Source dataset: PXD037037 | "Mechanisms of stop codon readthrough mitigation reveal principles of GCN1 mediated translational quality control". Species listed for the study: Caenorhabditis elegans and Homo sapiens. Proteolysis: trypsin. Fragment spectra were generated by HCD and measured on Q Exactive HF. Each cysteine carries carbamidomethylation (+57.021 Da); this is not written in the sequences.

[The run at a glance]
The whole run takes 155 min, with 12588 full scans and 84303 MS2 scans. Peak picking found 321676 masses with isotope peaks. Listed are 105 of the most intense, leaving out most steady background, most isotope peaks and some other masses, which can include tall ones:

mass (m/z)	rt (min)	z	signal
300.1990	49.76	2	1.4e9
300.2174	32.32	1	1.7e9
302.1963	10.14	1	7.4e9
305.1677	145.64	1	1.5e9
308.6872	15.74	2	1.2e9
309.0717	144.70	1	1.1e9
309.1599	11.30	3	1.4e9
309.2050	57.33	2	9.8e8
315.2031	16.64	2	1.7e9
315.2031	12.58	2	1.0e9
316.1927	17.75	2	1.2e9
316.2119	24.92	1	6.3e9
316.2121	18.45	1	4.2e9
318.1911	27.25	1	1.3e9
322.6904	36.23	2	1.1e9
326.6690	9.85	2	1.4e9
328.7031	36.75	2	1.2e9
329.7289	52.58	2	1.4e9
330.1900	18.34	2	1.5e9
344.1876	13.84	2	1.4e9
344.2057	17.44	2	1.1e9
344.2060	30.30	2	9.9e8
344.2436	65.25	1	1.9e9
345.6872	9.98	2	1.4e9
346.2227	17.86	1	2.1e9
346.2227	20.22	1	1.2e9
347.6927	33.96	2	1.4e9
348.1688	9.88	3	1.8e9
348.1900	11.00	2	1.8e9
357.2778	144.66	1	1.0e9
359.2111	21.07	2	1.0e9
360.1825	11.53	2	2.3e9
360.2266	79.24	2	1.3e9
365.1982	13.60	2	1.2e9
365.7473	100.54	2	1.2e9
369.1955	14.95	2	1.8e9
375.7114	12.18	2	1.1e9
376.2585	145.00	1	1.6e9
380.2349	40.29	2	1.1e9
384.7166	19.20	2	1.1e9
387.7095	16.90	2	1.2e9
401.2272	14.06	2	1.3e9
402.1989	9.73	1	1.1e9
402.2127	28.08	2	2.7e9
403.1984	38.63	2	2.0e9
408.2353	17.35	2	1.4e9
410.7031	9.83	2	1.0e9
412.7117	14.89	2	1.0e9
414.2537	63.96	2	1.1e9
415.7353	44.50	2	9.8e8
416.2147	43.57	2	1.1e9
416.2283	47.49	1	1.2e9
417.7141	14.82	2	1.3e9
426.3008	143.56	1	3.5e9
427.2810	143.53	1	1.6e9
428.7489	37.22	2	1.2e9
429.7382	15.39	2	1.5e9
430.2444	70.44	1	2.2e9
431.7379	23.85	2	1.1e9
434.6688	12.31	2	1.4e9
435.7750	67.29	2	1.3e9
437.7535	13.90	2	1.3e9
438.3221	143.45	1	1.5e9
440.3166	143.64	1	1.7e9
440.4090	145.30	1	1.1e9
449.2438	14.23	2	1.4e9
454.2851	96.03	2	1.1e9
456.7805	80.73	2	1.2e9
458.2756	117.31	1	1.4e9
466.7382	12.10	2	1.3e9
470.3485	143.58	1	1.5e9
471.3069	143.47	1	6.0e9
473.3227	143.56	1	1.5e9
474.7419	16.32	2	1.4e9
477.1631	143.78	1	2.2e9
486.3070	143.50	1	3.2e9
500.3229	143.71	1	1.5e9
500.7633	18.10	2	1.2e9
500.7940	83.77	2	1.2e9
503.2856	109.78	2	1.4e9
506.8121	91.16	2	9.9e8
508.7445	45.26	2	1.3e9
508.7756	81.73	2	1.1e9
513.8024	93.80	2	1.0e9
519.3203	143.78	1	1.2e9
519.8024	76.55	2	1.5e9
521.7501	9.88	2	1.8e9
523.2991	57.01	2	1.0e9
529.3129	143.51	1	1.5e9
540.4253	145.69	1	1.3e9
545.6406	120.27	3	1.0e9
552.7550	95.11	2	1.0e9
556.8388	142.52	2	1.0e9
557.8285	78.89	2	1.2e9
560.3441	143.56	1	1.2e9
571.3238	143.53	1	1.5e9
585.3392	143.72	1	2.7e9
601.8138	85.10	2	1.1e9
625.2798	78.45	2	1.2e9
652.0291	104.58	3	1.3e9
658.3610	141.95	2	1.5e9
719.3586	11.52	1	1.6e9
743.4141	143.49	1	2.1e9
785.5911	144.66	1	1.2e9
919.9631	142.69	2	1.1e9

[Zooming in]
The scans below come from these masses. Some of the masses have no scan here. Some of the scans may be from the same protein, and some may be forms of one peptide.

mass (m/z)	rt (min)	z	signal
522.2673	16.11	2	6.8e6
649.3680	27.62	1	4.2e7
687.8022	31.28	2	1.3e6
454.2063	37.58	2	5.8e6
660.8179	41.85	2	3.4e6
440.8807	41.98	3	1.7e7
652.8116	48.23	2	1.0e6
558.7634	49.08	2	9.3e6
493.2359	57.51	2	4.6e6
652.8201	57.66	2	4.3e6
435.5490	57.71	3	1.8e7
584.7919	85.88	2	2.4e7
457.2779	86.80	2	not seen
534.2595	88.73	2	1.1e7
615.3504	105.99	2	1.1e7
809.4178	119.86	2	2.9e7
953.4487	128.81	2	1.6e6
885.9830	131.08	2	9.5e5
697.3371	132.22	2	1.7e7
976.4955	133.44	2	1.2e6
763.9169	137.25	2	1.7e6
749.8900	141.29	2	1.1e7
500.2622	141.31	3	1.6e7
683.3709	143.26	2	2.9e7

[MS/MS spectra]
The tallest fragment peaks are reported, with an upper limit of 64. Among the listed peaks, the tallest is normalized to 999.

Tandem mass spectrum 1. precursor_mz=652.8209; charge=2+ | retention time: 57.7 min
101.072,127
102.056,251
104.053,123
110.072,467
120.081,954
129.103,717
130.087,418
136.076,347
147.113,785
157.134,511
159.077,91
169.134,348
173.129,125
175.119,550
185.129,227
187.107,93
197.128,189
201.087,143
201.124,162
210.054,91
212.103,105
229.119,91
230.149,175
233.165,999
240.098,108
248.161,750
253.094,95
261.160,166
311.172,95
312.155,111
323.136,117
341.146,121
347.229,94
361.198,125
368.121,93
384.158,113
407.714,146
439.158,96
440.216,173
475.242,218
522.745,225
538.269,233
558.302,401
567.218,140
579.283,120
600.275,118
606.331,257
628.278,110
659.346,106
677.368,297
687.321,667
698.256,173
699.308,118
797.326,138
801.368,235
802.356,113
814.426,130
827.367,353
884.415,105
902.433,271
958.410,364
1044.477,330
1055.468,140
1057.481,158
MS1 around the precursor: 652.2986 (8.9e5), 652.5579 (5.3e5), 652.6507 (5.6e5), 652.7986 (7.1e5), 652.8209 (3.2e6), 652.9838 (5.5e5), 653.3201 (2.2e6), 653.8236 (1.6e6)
Candidate: FIDDHAGAMVTK
Estimated confidence: very high
Not ruled out: -
Protein: Innexin-3 (inx-3, Q19746)
Fragment annotation: 104.053 = M immonium; 110.072 = H immonium; 120.081 = F immonium; 129.103 = y1-H2O+; 130.087 = y1-NH3+; 147.113 = y1+; 173.129 = int VT-CO; 201.124 = int VT; 229.119 = int ID; 230.149 = y2-H2O+; 233.165 = a2+; 248.161 = y2+; 253.094 = int DH; 261.160 = b2+; 347.229 = y3+; 368.121 = int DDH; 407.714 = y8++; 439.158 = int DDHA; 522.745 = y10++; 579.283 = y11++; 600.275 = a5+; 606.331 = y6+; 628.278 = b5+; 659.346 = y7-H2O+; 677.368 = y7+; 699.308 = b6+; 814.426 = y8+; 827.367 = b8+; 958.410 = b9+; 1044.477 = y10+; 1057.481 = b10+

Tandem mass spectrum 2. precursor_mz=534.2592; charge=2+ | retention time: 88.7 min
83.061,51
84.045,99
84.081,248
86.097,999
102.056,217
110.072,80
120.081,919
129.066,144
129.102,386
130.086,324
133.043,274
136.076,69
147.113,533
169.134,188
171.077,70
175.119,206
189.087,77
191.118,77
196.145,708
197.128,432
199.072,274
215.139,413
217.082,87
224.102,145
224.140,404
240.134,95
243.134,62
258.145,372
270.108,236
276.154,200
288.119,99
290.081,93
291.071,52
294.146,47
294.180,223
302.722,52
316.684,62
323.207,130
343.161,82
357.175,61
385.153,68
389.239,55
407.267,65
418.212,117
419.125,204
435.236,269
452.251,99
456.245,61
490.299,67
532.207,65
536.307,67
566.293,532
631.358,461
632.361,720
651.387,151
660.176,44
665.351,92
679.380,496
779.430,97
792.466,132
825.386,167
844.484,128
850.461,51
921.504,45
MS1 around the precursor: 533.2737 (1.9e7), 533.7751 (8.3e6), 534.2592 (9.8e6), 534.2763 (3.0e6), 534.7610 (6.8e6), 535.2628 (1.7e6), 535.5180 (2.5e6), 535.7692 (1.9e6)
Candidate: EICEELFK
Estimated confidence: very high
Not ruled out: -
Protein: Innexin-3 (inx-3, Q19746)
Fragment annotation: 84.045 = E-H2O immonium; 84.081 = K-NH3 immonium; 86.097 = L/I immonium; 102.056 = a1+; 120.081 = F immonium; 129.102 = y1-H2O+; 130.086 = y1-NH3+; 133.043 = C(cam) immonium; 147.113 = y1+; 215.139 = a2+; 243.134 = b2+; 294.180 = y2+; 385.153 = b3-H2O+; 407.267 = y3+; 419.125 = int CEE; 532.207 = b4+; 536.307 = y4+; 665.351 = y5+; 825.386 = y6+

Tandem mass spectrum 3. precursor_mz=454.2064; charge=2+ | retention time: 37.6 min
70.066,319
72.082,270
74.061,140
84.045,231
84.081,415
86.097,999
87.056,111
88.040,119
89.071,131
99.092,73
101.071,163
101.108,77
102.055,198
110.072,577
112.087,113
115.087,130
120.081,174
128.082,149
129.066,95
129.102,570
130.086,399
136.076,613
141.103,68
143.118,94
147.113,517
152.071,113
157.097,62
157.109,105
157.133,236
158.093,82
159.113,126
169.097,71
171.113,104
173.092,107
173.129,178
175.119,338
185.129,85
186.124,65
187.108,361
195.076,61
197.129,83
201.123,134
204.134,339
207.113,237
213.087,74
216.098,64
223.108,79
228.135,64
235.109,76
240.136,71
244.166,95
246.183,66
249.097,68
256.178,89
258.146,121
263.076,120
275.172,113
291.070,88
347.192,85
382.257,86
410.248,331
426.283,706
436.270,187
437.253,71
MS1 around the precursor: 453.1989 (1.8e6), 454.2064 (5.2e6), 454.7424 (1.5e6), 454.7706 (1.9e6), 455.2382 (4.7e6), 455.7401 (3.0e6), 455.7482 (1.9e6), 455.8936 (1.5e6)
Candidate: no reliable match

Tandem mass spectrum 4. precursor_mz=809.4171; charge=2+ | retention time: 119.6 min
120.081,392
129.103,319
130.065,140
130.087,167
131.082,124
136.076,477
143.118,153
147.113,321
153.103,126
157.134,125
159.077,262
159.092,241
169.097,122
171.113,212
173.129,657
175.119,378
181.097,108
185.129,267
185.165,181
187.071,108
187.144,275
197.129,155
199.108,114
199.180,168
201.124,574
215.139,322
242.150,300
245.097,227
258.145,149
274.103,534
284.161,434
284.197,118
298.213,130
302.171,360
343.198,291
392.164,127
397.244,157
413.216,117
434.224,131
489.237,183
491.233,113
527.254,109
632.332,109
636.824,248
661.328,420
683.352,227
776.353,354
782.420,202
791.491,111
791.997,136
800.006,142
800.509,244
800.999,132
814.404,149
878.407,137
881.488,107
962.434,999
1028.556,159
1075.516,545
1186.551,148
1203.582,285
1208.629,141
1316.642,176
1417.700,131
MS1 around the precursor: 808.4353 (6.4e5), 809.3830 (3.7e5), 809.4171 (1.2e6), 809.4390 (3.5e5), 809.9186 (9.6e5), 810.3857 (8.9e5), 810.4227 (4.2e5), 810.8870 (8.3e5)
Candidate: TVTLQIWDTAGQER
Estimated confidence: very high
Not ruled out: -
Protein: Ras-related protein Rab-7a (rab-7, Q23146)
Fragment annotation: 159.092 = W immonium; 173.129 = a2+; 175.119 = y1+; 201.124 = b2+; 284.161 = b3-H2O+; 302.171 = b3+; 343.198 = int TLQ; 397.244 = b4-H2O+; 489.237 = y4+; 661.328 = y6+; 776.353 = y7+; 962.434 = y8+; 1075.516 = y9+; 1186.551 = y10-NH3+; 1203.582 = y10+; 1417.700 = y12+

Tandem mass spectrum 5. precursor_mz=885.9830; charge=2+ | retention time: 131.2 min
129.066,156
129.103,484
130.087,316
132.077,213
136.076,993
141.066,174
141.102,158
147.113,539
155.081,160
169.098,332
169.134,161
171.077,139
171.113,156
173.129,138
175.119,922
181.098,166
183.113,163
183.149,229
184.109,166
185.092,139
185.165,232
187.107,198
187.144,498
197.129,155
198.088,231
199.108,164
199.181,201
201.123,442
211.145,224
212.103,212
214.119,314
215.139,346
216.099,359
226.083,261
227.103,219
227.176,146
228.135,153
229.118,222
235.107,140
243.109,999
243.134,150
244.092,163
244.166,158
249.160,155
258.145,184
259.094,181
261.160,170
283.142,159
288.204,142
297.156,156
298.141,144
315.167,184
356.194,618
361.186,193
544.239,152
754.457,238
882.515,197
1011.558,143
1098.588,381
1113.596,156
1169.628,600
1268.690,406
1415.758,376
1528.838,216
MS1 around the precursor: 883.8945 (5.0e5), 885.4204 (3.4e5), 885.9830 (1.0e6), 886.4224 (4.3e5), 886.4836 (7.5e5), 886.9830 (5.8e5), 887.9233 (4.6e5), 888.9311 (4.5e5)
Candidate: NQLFVASEQPNLAALR
Estimated confidence: very high
Not ruled out: -
Protein: glutathione transferase (gst-28, Q9NAB2)
Fragment annotation: 175.119 = y1+; 226.083 = b2-NH3+; 243.109 = b2+; 258.145 = int VAS; 288.204 = y2+; 356.194 = b3+; 754.457 = y7+; 882.515 = y8+; 1011.558 = y9+; 1098.588 = y10+; 1169.628 = y11+; 1268.690 = y12+; 1415.758 = y13+; 1528.838 = y14+

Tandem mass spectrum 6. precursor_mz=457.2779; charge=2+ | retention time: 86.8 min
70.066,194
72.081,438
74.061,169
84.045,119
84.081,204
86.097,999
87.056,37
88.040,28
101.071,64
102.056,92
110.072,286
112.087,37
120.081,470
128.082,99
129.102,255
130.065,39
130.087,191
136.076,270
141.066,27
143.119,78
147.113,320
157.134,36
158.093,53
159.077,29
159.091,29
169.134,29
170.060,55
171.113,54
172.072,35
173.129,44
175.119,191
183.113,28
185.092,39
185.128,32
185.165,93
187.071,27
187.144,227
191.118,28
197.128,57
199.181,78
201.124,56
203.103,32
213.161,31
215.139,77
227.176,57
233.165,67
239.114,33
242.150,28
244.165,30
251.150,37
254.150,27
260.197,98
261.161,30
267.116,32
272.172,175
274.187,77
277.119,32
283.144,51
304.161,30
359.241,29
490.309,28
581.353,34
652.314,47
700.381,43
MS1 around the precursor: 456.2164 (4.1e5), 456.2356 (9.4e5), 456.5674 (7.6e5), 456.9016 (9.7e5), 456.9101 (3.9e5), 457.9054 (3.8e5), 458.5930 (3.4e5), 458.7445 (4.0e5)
Candidate: unknown

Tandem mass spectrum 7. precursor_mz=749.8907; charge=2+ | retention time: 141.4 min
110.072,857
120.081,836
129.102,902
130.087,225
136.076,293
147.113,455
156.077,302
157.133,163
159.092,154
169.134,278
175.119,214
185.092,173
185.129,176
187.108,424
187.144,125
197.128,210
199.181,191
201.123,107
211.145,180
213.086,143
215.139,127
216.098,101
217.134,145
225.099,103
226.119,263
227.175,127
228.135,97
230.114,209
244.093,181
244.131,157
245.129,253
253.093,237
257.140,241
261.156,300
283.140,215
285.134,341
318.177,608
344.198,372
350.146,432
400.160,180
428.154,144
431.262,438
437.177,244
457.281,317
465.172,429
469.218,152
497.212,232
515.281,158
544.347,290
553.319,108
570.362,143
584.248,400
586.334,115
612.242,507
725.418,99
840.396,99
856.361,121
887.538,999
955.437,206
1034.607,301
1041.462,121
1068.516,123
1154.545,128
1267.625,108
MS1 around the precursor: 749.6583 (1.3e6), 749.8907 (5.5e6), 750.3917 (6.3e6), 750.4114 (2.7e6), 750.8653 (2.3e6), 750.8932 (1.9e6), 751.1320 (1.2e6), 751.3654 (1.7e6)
Candidate: DPDHFPFVLLGNK
Estimated confidence: very high
Not ruled out: -
Protein: Ras-related protein Rab-7a (rab-7, Q23146)
Fragment annotation: 110.072 = H immonium; 120.081 = F immonium; 129.102 = y1-H2O+; 130.087 = y1-NH3+; 147.113 = y1+; 185.092 = a2+; 199.181 = int LL-CO; 213.086 = b2+; 217.134 = int FP-CO; 225.099 = int DH-CO; 227.175 = int LL; 244.131 = y2-NH3+; 245.129 = int FP; 253.093 = int DH; 257.140 = int HF-CO; 261.156 = y2+; 285.134 = int HF; 318.177 = y3+; 344.198 = int PFV; 350.146 = int PDH; 400.160 = int DHF; 431.262 = y4+; 437.177 = a4+; 457.281 = int PFVL; 465.172 = b4+; 469.218 = b8-H2O++; 497.212 = int PDHF; 544.347 = y5+; 570.362 = int PFVLL; 584.248 = a5+; 586.334 = y10++; 612.242 = b5+; 856.361 = b7+; 887.538 = y8+; 955.437 = b8+; 1034.607 = y9+; 1068.516 = b9+

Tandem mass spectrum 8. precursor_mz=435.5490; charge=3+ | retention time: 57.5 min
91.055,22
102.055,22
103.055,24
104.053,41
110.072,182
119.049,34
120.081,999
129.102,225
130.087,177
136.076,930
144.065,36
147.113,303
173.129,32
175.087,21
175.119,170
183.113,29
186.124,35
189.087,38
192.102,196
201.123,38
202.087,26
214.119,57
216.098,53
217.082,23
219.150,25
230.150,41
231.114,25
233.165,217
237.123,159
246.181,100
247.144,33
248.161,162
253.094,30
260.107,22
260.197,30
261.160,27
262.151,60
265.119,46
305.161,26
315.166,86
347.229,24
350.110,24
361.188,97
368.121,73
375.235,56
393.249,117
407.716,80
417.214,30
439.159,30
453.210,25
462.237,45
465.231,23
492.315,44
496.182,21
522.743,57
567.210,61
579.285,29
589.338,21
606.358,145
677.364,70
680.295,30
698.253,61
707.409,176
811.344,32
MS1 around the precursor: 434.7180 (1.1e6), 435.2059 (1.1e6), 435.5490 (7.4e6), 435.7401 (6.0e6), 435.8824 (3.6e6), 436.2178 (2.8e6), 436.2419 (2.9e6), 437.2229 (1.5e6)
Same neutral mass as scan 1, in a different charge state and at about the same time. Shared peaks include scan 1's b2+, y1+, y2+, y3+, y7+, y8++, y10++ and y11++.
Candidate: FIDDHAGAMVTK
Estimated confidence: very high
Not ruled out: -
Protein: Innexin-3 (inx-3, Q19746)
Fragment annotation: 104.053 = M immonium; 110.072 = H immonium; 120.081 = F immonium; 129.102 = y1-H2O+; 130.087 = y1-NH3+; 147.113 = y1+; 230.150 = y2-H2O+; 233.165 = a2+; 248.161 = y2+; 260.107 = int GAM; 261.160 = b2+; 347.229 = y3+; 368.121 = int DDH; 407.716 = y8++; 439.159 = int DDHA; 465.231 = y9++; 522.743 = y10++; 579.285 = y11++; 677.364 = y7+
Likely interfering peptide: YTNVFVK, 2+, precursor 435.74. Ions: 246.181 = y2+; 265.119 = b2+; 393.249 = y3+; 492.315 = y4+; 606.358 = y5+; 707.409 = y6+

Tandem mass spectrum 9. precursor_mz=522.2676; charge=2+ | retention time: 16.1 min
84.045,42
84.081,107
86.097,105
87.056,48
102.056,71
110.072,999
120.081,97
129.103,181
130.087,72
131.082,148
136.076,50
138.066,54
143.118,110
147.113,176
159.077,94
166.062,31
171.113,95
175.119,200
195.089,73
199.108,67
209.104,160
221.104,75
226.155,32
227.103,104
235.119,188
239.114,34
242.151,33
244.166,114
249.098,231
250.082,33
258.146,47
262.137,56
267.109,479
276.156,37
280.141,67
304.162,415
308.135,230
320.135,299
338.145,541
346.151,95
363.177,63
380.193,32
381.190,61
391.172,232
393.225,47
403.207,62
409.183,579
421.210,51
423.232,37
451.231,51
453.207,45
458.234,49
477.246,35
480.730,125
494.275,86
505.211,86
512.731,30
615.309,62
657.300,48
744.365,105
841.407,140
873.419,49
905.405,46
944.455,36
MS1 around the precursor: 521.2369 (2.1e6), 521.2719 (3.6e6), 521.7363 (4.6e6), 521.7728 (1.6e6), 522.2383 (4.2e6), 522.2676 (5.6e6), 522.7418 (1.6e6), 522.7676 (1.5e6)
Candidate: VAENNLNNR
Estimated confidence: high
Not ruled out: -
Protein: Exostosin-like-3 homolog (rib-2, O01705)
Fragment annotation: 84.045 = E-H2O immonium; 86.097 = L/I immonium; 87.056 = N immonium; 102.056 = E immonium; 143.118 = a2+; 171.113 = b2+; 175.119 = y1+; 403.207 = y3+; 873.419 = y7+; 944.455 = y8+

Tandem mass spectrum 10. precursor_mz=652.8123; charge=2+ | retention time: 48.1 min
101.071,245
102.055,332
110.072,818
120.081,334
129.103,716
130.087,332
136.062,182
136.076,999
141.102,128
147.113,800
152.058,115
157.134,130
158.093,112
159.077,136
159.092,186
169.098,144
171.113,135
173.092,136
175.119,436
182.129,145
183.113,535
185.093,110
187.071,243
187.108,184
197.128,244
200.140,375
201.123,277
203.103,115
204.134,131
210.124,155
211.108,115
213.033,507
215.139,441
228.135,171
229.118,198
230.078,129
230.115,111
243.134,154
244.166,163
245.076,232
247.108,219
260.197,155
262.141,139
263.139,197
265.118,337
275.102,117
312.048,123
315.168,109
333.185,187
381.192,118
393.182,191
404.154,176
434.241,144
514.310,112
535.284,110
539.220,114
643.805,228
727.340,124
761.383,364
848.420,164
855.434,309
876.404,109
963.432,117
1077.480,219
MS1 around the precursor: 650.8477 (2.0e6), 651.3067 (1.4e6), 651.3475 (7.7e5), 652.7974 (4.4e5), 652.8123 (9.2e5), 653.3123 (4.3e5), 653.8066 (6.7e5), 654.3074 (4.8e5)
Candidate: QVNDSPETTWK
Estimated confidence: very high
Not ruled out: -
Protein: Peptidase C1A papain C-terminal domain-containing protein (CELE_Y65B4A.2, V6CLS8)
Fragment annotation: 101.071 = a1+; 102.055 = E immonium; 129.103 = y1-H2O+; 130.087 = y1-NH3+; 147.113 = y1+; 159.092 = W immonium; 200.140 = a2+; 210.124 = b2-H2O+; 211.108 = b2-NH3+; 228.135 = b2+; 381.192 = y6++; 434.241 = y3+; 535.284 = y4+; 643.805 = precursor-H2O++; 761.383 = y6+; 848.420 = y7+; 963.432 = y8+; 1077.480 = y9+

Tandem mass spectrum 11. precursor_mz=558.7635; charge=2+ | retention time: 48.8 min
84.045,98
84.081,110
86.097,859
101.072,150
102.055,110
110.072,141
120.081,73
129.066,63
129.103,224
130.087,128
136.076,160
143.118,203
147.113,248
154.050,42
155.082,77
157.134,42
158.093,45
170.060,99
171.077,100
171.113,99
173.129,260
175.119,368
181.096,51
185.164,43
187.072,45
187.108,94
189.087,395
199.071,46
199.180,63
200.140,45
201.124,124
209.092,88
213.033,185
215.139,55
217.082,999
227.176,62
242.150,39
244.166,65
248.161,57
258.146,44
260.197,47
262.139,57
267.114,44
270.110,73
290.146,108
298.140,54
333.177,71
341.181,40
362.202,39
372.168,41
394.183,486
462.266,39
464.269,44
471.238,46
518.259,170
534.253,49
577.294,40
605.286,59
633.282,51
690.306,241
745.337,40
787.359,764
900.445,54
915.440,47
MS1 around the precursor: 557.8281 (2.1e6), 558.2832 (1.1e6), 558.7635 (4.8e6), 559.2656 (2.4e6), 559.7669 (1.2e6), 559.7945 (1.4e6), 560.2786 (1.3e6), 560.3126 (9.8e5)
Candidate: SEIPGDVEDR
Estimated confidence: very high
Not ruled out: -
Protein: Innexin-3 (inx-3, Q19746)
Fragment annotation: 84.045 = E-H2O immonium; 86.097 = L/I immonium; 102.055 = E immonium; 155.082 = int PG; 158.093 = y1-NH3+; 175.119 = y1+; 189.087 = a2+; 199.071 = b2-H2O+; 217.082 = b2+; 270.110 = int PGD; 290.146 = y2+; 394.183 = y7++; 518.259 = y4+; 633.282 = y5+; 690.306 = y6+; 787.359 = y7+; 900.445 = y8+

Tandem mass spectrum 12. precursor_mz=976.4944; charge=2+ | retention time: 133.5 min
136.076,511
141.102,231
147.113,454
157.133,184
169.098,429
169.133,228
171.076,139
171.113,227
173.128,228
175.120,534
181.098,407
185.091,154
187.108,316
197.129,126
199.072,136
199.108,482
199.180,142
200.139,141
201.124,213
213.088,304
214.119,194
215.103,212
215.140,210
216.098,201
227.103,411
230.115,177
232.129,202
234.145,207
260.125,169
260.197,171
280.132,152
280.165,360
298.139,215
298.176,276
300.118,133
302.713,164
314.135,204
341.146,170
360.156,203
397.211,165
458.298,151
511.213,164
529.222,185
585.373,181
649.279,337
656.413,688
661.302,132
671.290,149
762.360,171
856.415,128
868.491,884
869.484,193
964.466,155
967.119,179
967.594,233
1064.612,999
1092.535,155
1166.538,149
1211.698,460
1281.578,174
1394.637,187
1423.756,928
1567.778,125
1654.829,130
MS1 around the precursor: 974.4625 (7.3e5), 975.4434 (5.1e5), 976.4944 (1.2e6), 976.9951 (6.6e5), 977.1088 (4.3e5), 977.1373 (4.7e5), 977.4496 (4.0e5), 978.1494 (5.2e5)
Candidate: APESGSPDFPVPDAPLTVR
Estimated confidence: very high
Not ruled out: -
Protein: B3/B4 tRNA-binding domain-containing protein (CELE_Y54E10A.6, Q9N3F2)
Fragment annotation: 141.102 = a2+; 169.098 = b2+; 175.120 = y1+; 280.132 = b3-H2O+; 298.139 = b3+; 300.118 = int SPD; 314.135 = int PES; 360.156 = int PDF; 397.211 = int DAPL; 511.213 = b6-H2O+; 529.222 = b6+; 585.373 = y5+; 656.413 = y6+; 868.491 = y8+; 1064.612 = y10+; 1211.698 = y11+; 1423.756 = y13+; 1654.829 = y16+

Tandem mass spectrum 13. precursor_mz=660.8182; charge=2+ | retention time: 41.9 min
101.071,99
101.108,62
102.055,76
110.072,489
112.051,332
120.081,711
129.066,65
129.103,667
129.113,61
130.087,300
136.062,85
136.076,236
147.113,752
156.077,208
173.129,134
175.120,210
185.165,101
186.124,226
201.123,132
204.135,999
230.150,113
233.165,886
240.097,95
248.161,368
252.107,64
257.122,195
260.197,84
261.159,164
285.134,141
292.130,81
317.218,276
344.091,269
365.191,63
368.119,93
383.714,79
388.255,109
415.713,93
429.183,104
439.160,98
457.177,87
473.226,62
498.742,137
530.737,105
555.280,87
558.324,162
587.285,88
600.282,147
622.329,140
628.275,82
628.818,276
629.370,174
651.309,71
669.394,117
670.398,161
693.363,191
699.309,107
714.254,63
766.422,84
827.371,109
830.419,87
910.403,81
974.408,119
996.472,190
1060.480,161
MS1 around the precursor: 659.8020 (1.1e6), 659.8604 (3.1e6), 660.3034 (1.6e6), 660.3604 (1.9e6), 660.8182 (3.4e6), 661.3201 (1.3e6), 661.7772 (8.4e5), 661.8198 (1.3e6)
Compared with scan 1, the neutral mass is about 15.99 Da heavier. Shared peaks include that scan's b2+, b5+, b6+, b8+, y1+ and y2+. Shifted by that mass, divided by the ion's charge: scan 1's b9+ to 974.408, y6+ to 622.329, y7+ to 693.363, y8+ to 830.419, y8++ to 415.713.
Candidate: FIDDHAGAM(ox)VTK
Estimated confidence: very high
Not ruled out: -
Protein: Innexin-3 (inx-3, Q19746)
Fragment annotation: 101.071 = int AG-CO; 101.108 = K immonium; 110.072 = H immonium; 120.081 = F immonium; 129.066 = int AG; 129.103 = y1-H2O+; 130.087 = y1-NH3+; 147.113 = y1+; 173.129 = int VT-CO; 201.123 = int VT; 230.150 = y2-H2O+; 233.165 = a2+; 248.161 = y2+; 261.159 = b2+; 368.119 = int DDH; 383.714 = y8-CH4SO++; 415.713 = y8++; 439.160 = int DDHA; 473.226 = y9++; 498.742 = y10-CH4SO++; 530.737 = y10++; 555.280 = y11-CH4SO++; 558.324 = y6-CH4SO+; 587.285 = y11++; 600.282 = a5+; 622.329 = y6+; 628.275 = b5+; 628.818 = precursor-CH4SO++; 693.363 = y7+; 699.309 = b6+; 766.422 = y8-CH4SO+; 827.371 = b8+; 830.419 = y8+; 910.403 = b9-CH4SO+; 974.408 = b9+; 996.472 = y10-CH4SO+; 1060.480 = y10+

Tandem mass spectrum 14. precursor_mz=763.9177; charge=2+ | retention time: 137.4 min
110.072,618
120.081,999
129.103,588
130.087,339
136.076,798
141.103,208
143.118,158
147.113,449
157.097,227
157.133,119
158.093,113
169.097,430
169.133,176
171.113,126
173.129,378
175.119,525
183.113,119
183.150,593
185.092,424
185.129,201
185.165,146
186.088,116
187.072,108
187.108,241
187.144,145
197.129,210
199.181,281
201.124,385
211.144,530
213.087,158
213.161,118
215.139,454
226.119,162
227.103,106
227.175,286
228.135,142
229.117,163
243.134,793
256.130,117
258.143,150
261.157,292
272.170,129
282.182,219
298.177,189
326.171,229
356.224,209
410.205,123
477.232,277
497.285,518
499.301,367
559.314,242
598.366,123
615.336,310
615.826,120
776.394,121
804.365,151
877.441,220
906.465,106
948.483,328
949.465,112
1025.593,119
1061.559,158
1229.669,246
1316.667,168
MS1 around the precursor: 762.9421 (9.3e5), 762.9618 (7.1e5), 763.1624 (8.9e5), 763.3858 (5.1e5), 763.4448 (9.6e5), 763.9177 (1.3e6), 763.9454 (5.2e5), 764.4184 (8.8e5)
Candidate: IPSPALATWISENK
Estimated confidence: very high
Not ruled out: -
Protein: ANK_REP_REGION domain-containing protein (CELE_F22G12.4, O45398)
Fragment annotation: 129.103 = y1-H2O+; 130.087 = y1-NH3+; 147.113 = y1+; 183.150 = a2+; 211.144 = b2+; 256.130 = int SPA; 261.157 = y2+; 282.182 = int PAL; 298.177 = b3+; 477.232 = y4+; 615.336 = y11++; 776.394 = y6+; 877.441 = y7+; 948.483 = y8+; 1061.559 = y9+; 1229.669 = y11+; 1316.667 = y12+

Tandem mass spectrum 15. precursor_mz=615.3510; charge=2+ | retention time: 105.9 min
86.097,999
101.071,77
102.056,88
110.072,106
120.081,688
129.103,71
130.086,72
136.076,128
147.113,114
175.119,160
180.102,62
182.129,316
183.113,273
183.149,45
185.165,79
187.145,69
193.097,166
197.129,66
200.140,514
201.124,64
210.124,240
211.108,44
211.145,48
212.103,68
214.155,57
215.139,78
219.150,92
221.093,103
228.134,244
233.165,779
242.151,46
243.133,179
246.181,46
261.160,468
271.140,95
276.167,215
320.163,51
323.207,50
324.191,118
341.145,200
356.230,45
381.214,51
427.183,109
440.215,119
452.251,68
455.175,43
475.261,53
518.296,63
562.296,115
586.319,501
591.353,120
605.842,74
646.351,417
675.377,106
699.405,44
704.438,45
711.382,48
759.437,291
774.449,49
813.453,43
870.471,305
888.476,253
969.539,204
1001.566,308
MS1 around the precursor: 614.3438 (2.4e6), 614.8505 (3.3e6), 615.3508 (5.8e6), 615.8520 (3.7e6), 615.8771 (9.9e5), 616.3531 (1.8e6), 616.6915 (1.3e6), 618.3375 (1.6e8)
Candidate: LFVGNLPNEVK
Estimated confidence: very high
Not ruled out: -
Protein: RRM domain-containing protein (nono-1, B3GWA1)
Fragment annotation: 86.097 = L/I immonium; 102.056 = E immonium; 120.081 = F immonium; 129.103 = y1-H2O+; 130.086 = y1-NH3+; 147.113 = y1+; 233.165 = a2+; 246.181 = y2+; 261.160 = b2+; 271.140 = int VGN; 341.145 = int PNE; 440.215 = int PNEV; 586.319 = y5+; 699.405 = y6+; 813.453 = y7+; 870.471 = y8+; 969.539 = y9+
Likely interfering peptide: QVIELGALETR, 2+, precursor 614.85. Ions: 175.119 = y1+; 228.134 = b2+; 276.167 = y2+; 518.296 = y4+; 646.351 = y6+; 759.437 = y7+; 888.476 = y8+; 1001.566 = y9+

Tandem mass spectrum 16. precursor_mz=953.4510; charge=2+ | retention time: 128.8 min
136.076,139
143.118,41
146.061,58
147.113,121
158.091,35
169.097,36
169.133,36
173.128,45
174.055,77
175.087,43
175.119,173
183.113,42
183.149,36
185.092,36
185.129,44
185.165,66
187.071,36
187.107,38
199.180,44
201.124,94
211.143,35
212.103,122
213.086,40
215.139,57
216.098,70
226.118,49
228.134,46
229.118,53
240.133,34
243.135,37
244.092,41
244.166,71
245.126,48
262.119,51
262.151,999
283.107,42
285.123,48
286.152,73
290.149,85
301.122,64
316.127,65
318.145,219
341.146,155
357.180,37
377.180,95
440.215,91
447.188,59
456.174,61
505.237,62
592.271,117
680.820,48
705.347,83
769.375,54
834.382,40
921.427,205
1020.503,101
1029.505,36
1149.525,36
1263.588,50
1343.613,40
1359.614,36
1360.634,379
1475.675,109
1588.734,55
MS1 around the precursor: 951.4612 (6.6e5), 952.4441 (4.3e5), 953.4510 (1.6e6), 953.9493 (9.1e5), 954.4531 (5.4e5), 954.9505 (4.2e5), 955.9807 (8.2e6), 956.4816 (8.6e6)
Candidate: unidentified

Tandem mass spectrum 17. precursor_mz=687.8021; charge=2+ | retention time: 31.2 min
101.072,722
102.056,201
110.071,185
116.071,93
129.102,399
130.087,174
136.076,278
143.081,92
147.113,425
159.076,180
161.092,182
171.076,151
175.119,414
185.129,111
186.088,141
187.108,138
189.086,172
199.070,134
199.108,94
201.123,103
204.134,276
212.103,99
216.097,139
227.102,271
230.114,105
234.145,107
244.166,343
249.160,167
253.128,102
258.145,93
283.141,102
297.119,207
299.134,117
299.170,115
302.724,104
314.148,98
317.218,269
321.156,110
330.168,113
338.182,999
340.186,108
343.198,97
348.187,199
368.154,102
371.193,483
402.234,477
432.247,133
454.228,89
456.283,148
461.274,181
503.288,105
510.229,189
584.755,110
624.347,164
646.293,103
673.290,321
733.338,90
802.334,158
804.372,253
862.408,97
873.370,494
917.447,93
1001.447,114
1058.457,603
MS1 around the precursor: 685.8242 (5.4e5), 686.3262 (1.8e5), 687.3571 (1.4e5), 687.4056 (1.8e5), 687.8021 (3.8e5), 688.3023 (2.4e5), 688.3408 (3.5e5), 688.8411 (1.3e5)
Candidate: TSQGQAEYGDYR
Estimated confidence: very high
Not ruled out: -
Protein: Protein tincar (CELE_K09F5.6, A0A5E4LWH3)
Fragment annotation: 101.072 = Q immonium; 102.056 = E immonium; 136.076 = Y immonium; 161.092 = a2+; 171.076 = b2-H2O+; 175.119 = y1+; 189.086 = b2+; 299.134 = b3-H2O+; 321.156 = y2-NH3+; 338.182 = y2+; 510.229 = y4+; 584.755 = y10-H2O++; 673.290 = y5+; 802.334 = y6+; 873.370 = y7+; 1058.457 = y9+

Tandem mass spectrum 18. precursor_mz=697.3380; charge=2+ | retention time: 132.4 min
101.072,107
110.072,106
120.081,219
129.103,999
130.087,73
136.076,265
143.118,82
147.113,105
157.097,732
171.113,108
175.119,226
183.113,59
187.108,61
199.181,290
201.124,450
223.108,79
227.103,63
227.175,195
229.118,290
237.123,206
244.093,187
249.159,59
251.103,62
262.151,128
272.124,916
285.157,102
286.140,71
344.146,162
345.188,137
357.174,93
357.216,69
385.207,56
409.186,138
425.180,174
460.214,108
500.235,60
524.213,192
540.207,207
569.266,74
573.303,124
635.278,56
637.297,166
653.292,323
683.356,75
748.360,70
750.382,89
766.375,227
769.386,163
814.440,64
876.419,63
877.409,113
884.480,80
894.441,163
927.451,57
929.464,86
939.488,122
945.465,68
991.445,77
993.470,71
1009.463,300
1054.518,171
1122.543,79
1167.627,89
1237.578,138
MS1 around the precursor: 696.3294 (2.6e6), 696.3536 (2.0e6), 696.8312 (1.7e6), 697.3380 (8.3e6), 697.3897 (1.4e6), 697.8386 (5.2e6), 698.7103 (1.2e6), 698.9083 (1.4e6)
Candidate: GVDLDQLLDM(diox)SR
Estimated confidence: high
Not ruled out: -
Protein: Small ribosomal subunit protein uS19 (rps-15, Q9XVP0)
Fragment annotation: 101.072 = Q immonium; 129.103 = a2+; 157.097 = b2+; 175.119 = y1+; 199.181 = int LL-CO; 201.124 = int DL-CO; 227.175 = int LL; 229.118 = int DL; 244.093 = int DQ; 262.151 = y2+; 272.124 = b3+; 344.146 = int DLD; 357.174 = int LDQ; 357.216 = a4+; 385.207 = b4+; 425.180 = y3+; 500.235 = b5+; 540.207 = y4+; 635.278 = y5-H2O+; 653.292 = y5+; 748.360 = y6-H2O+; 766.375 = y6+; 876.419 = y7-H2O+; 877.409 = y7-NH3+; 894.441 = y7+; 991.445 = y8-H2O+; 1009.463 = y8+; 1122.543 = y9+; 1237.578 = y10+

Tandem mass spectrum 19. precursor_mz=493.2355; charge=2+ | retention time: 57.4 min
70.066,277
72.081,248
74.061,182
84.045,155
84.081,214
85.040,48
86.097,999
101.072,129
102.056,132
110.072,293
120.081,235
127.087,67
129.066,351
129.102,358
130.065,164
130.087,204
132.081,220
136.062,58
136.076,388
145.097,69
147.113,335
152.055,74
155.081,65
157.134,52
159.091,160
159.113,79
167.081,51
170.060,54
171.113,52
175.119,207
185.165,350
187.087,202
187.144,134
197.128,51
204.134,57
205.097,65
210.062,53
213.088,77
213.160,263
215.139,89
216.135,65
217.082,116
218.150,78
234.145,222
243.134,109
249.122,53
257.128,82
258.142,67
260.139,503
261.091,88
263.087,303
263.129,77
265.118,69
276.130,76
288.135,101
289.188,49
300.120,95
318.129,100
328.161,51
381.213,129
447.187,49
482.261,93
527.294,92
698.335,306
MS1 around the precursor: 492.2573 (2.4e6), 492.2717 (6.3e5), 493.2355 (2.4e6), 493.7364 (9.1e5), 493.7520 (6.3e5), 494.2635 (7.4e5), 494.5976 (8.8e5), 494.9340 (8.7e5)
Candidate: TWSETFSK
Estimated confidence: very high
Not ruled out: -
Protein: Sensitive to high expression protein 9, mitochondrial (C01H6.8, A5JYT3)
Fragment annotation: 74.061 = a1+; 84.045 = E-H2O immonium; 84.081 = K-NH3 immonium; 102.056 = E immonium; 120.081 = F immonium; 129.102 = y1-H2O+; 130.087 = y1-NH3+; 147.113 = y1+; 159.091 = W immonium; 216.135 = y2-H2O+; 234.145 = y2+; 260.139 = a2+; 288.135 = b2+; 300.120 = int SET-H2O; 318.129 = int SET; 381.213 = y3+; 482.261 = y4+; 698.335 = y6+

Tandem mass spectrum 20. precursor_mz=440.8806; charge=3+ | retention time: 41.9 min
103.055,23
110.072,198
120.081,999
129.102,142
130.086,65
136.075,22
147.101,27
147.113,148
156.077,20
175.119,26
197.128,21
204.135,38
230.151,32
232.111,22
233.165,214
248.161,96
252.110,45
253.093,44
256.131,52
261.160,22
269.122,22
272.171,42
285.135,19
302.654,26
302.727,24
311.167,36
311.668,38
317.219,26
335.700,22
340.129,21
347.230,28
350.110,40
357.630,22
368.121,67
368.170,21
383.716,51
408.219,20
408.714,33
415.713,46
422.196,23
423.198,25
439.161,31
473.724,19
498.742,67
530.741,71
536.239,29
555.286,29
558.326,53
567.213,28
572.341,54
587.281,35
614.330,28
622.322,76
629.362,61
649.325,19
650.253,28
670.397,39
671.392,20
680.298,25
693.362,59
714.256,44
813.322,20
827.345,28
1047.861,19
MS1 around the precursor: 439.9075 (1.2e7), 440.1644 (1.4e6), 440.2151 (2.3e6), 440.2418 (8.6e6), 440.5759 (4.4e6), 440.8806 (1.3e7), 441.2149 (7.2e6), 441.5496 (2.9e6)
Same neutral mass as scan 13, at another charge and at about the same time. The peaks in common include that scan's b2+, y1+, y2+, y6+, y7+, y8++, y10++ and y11++.
Candidate: FIDDHAGAM(ox)VTK
Estimated confidence: very high
Not ruled out: -
Protein: Innexin-3 (inx-3, Q19746)
Fragment annotation: 110.072 = H immonium; 120.081 = F immonium; 129.102 = y1-H2O+; 130.086 = y1-NH3+; 147.113 = y1+; 230.151 = y2-H2O+; 233.165 = a2+; 248.161 = y2+; 253.093 = int DH; 261.160 = b2+; 311.668 = y6++; 347.230 = y3+; 368.121 = int DDH; 383.716 = y8-CH4SO++; 415.713 = y8++; 439.161 = int DDHA; 498.742 = y10-CH4SO++; 530.741 = y10++; 555.286 = y11-CH4SO++; 558.326 = y6-CH4SO+; 587.281 = y11++; 622.322 = y6+; 629.362 = y7-CH4SO+; 693.362 = y7+
Likely interfering peptide: FHHNIPPSALGK, 3+, precursor 439.91. Ions: 204.135 = y2+; 285.135 = b2+; 317.219 = y3+; 422.196 = b3+; 536.239 = b4+; 572.341 = y6+; 649.325 = b5+

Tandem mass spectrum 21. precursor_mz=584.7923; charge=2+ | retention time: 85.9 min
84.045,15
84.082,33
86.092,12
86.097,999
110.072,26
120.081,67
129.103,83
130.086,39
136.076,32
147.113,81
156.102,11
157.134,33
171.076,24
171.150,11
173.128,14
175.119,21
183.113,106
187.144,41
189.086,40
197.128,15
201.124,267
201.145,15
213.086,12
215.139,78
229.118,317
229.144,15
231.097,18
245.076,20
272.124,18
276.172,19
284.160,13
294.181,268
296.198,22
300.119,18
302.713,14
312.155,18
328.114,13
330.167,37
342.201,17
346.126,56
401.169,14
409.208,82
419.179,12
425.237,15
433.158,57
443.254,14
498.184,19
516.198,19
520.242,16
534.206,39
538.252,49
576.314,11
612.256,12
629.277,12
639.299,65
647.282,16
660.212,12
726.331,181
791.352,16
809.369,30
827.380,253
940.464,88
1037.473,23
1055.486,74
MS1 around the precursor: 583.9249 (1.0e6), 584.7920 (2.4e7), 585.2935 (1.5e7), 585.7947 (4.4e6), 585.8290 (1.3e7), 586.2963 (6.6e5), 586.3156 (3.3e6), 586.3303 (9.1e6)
Candidate: LDITSTEDFK
Estimated confidence: very high
Not ruled out: -
Protein: T-complex protein 1 subunit epsilon (cct-5, P47209)
Fragment annotation: 84.045 = E-H2O immonium; 84.082 = K-NH3 immonium; 86.097 = L/I immonium; 120.081 = F immonium; 129.103 = y1-H2O+; 130.086 = y1-NH3+; 147.113 = y1+; 171.076 = int TS-H2O; 187.144 = int IT-CO; 189.086 = int TS; 197.128 = int IT-H2O; 201.124 = a2+; 213.086 = int TE-H2O; 215.139 = int IT; 229.118 = b2+; 231.097 = int TE; 245.076 = int ED; 276.172 = y2-H2O+; 294.181 = y2+; 312.155 = int DIT-H2O; 328.114 = int TED-H2O; 330.167 = int DIT; 342.201 = b3+; 346.126 = int TED; 409.208 = y3+; 419.179 = int TSTE; 425.237 = b4-H2O+; 433.158 = int STED; 443.254 = b4+; 520.242 = y4-H2O+; 538.252 = y4+; 639.299 = y5+; 726.331 = y6+; 809.369 = y7-H2O+; 827.380 = y7+; 940.464 = y8+; 1037.473 = y9-H2O+; 1055.486 = y9+

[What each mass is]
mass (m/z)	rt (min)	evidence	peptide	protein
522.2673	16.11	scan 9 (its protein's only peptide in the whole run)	VAENNLNNR	rib-2 (rests on one peptide)
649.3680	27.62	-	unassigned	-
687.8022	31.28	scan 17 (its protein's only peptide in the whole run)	TSQGQAEYGDYR	Protein tincar (A0A5E4LWH3) (rests on one peptide)
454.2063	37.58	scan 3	unassigned	-
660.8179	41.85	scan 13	FIDDHAGAM(ox)VTK	inx-3
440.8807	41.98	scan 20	FIDDHAGAM(ox)VTK	inx-3
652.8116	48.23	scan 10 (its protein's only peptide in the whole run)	QVNDSPETTWK	Peptidase C1A papain C-terminal domain-containing protein (V6CLS8) (rests on one peptide)
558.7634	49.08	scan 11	SEIPGDVEDR	inx-3
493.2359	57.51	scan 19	TWSETFSK	C01H6.8
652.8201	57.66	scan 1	FIDDHAGAMVTK	inx-3
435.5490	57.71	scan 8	FIDDHAGAMVTK	inx-3
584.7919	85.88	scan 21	LDITSTEDFK	cct-5
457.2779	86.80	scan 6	unassigned	-
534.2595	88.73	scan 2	EICEELFK	inx-3
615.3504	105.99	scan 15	LFVGNLPNEVK	nono-1
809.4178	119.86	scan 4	TVTLQIWDTAGQER	rab-7
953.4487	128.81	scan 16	unassigned	-
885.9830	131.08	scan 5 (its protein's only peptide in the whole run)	NQLFVASEQPNLAALR	gst-28 (rests on one peptide)
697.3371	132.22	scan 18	GVDLDQLLDM(diox)SR	rps-15
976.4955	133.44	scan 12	APESGSPDFPVPDAPLTVR	B3/B4 tRNA-binding domain-containing protein (Q9N3F2)
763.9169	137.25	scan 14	IPSPALATWISENK	ANK_REP_REGION domain-containing protein (O45398)
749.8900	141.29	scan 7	DPDHFPFVLLGNK	rab-7
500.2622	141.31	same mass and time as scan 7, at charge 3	DPDHFPFVLLGNK	rab-7
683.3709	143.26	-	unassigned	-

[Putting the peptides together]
- Scans 1, 2, 8, 11, 13 and 20: 3 peptides of Innexin-3 (inx-3, Q19746). These scans cover residues 85-94 and 350-369 of its 420 residues.
- Scans 4 and 7: 2 peptides of Ras-related protein Rab-7a (rab-7, Q23146). These scans cover residues 57-70 and 115-127 of its 209 residues.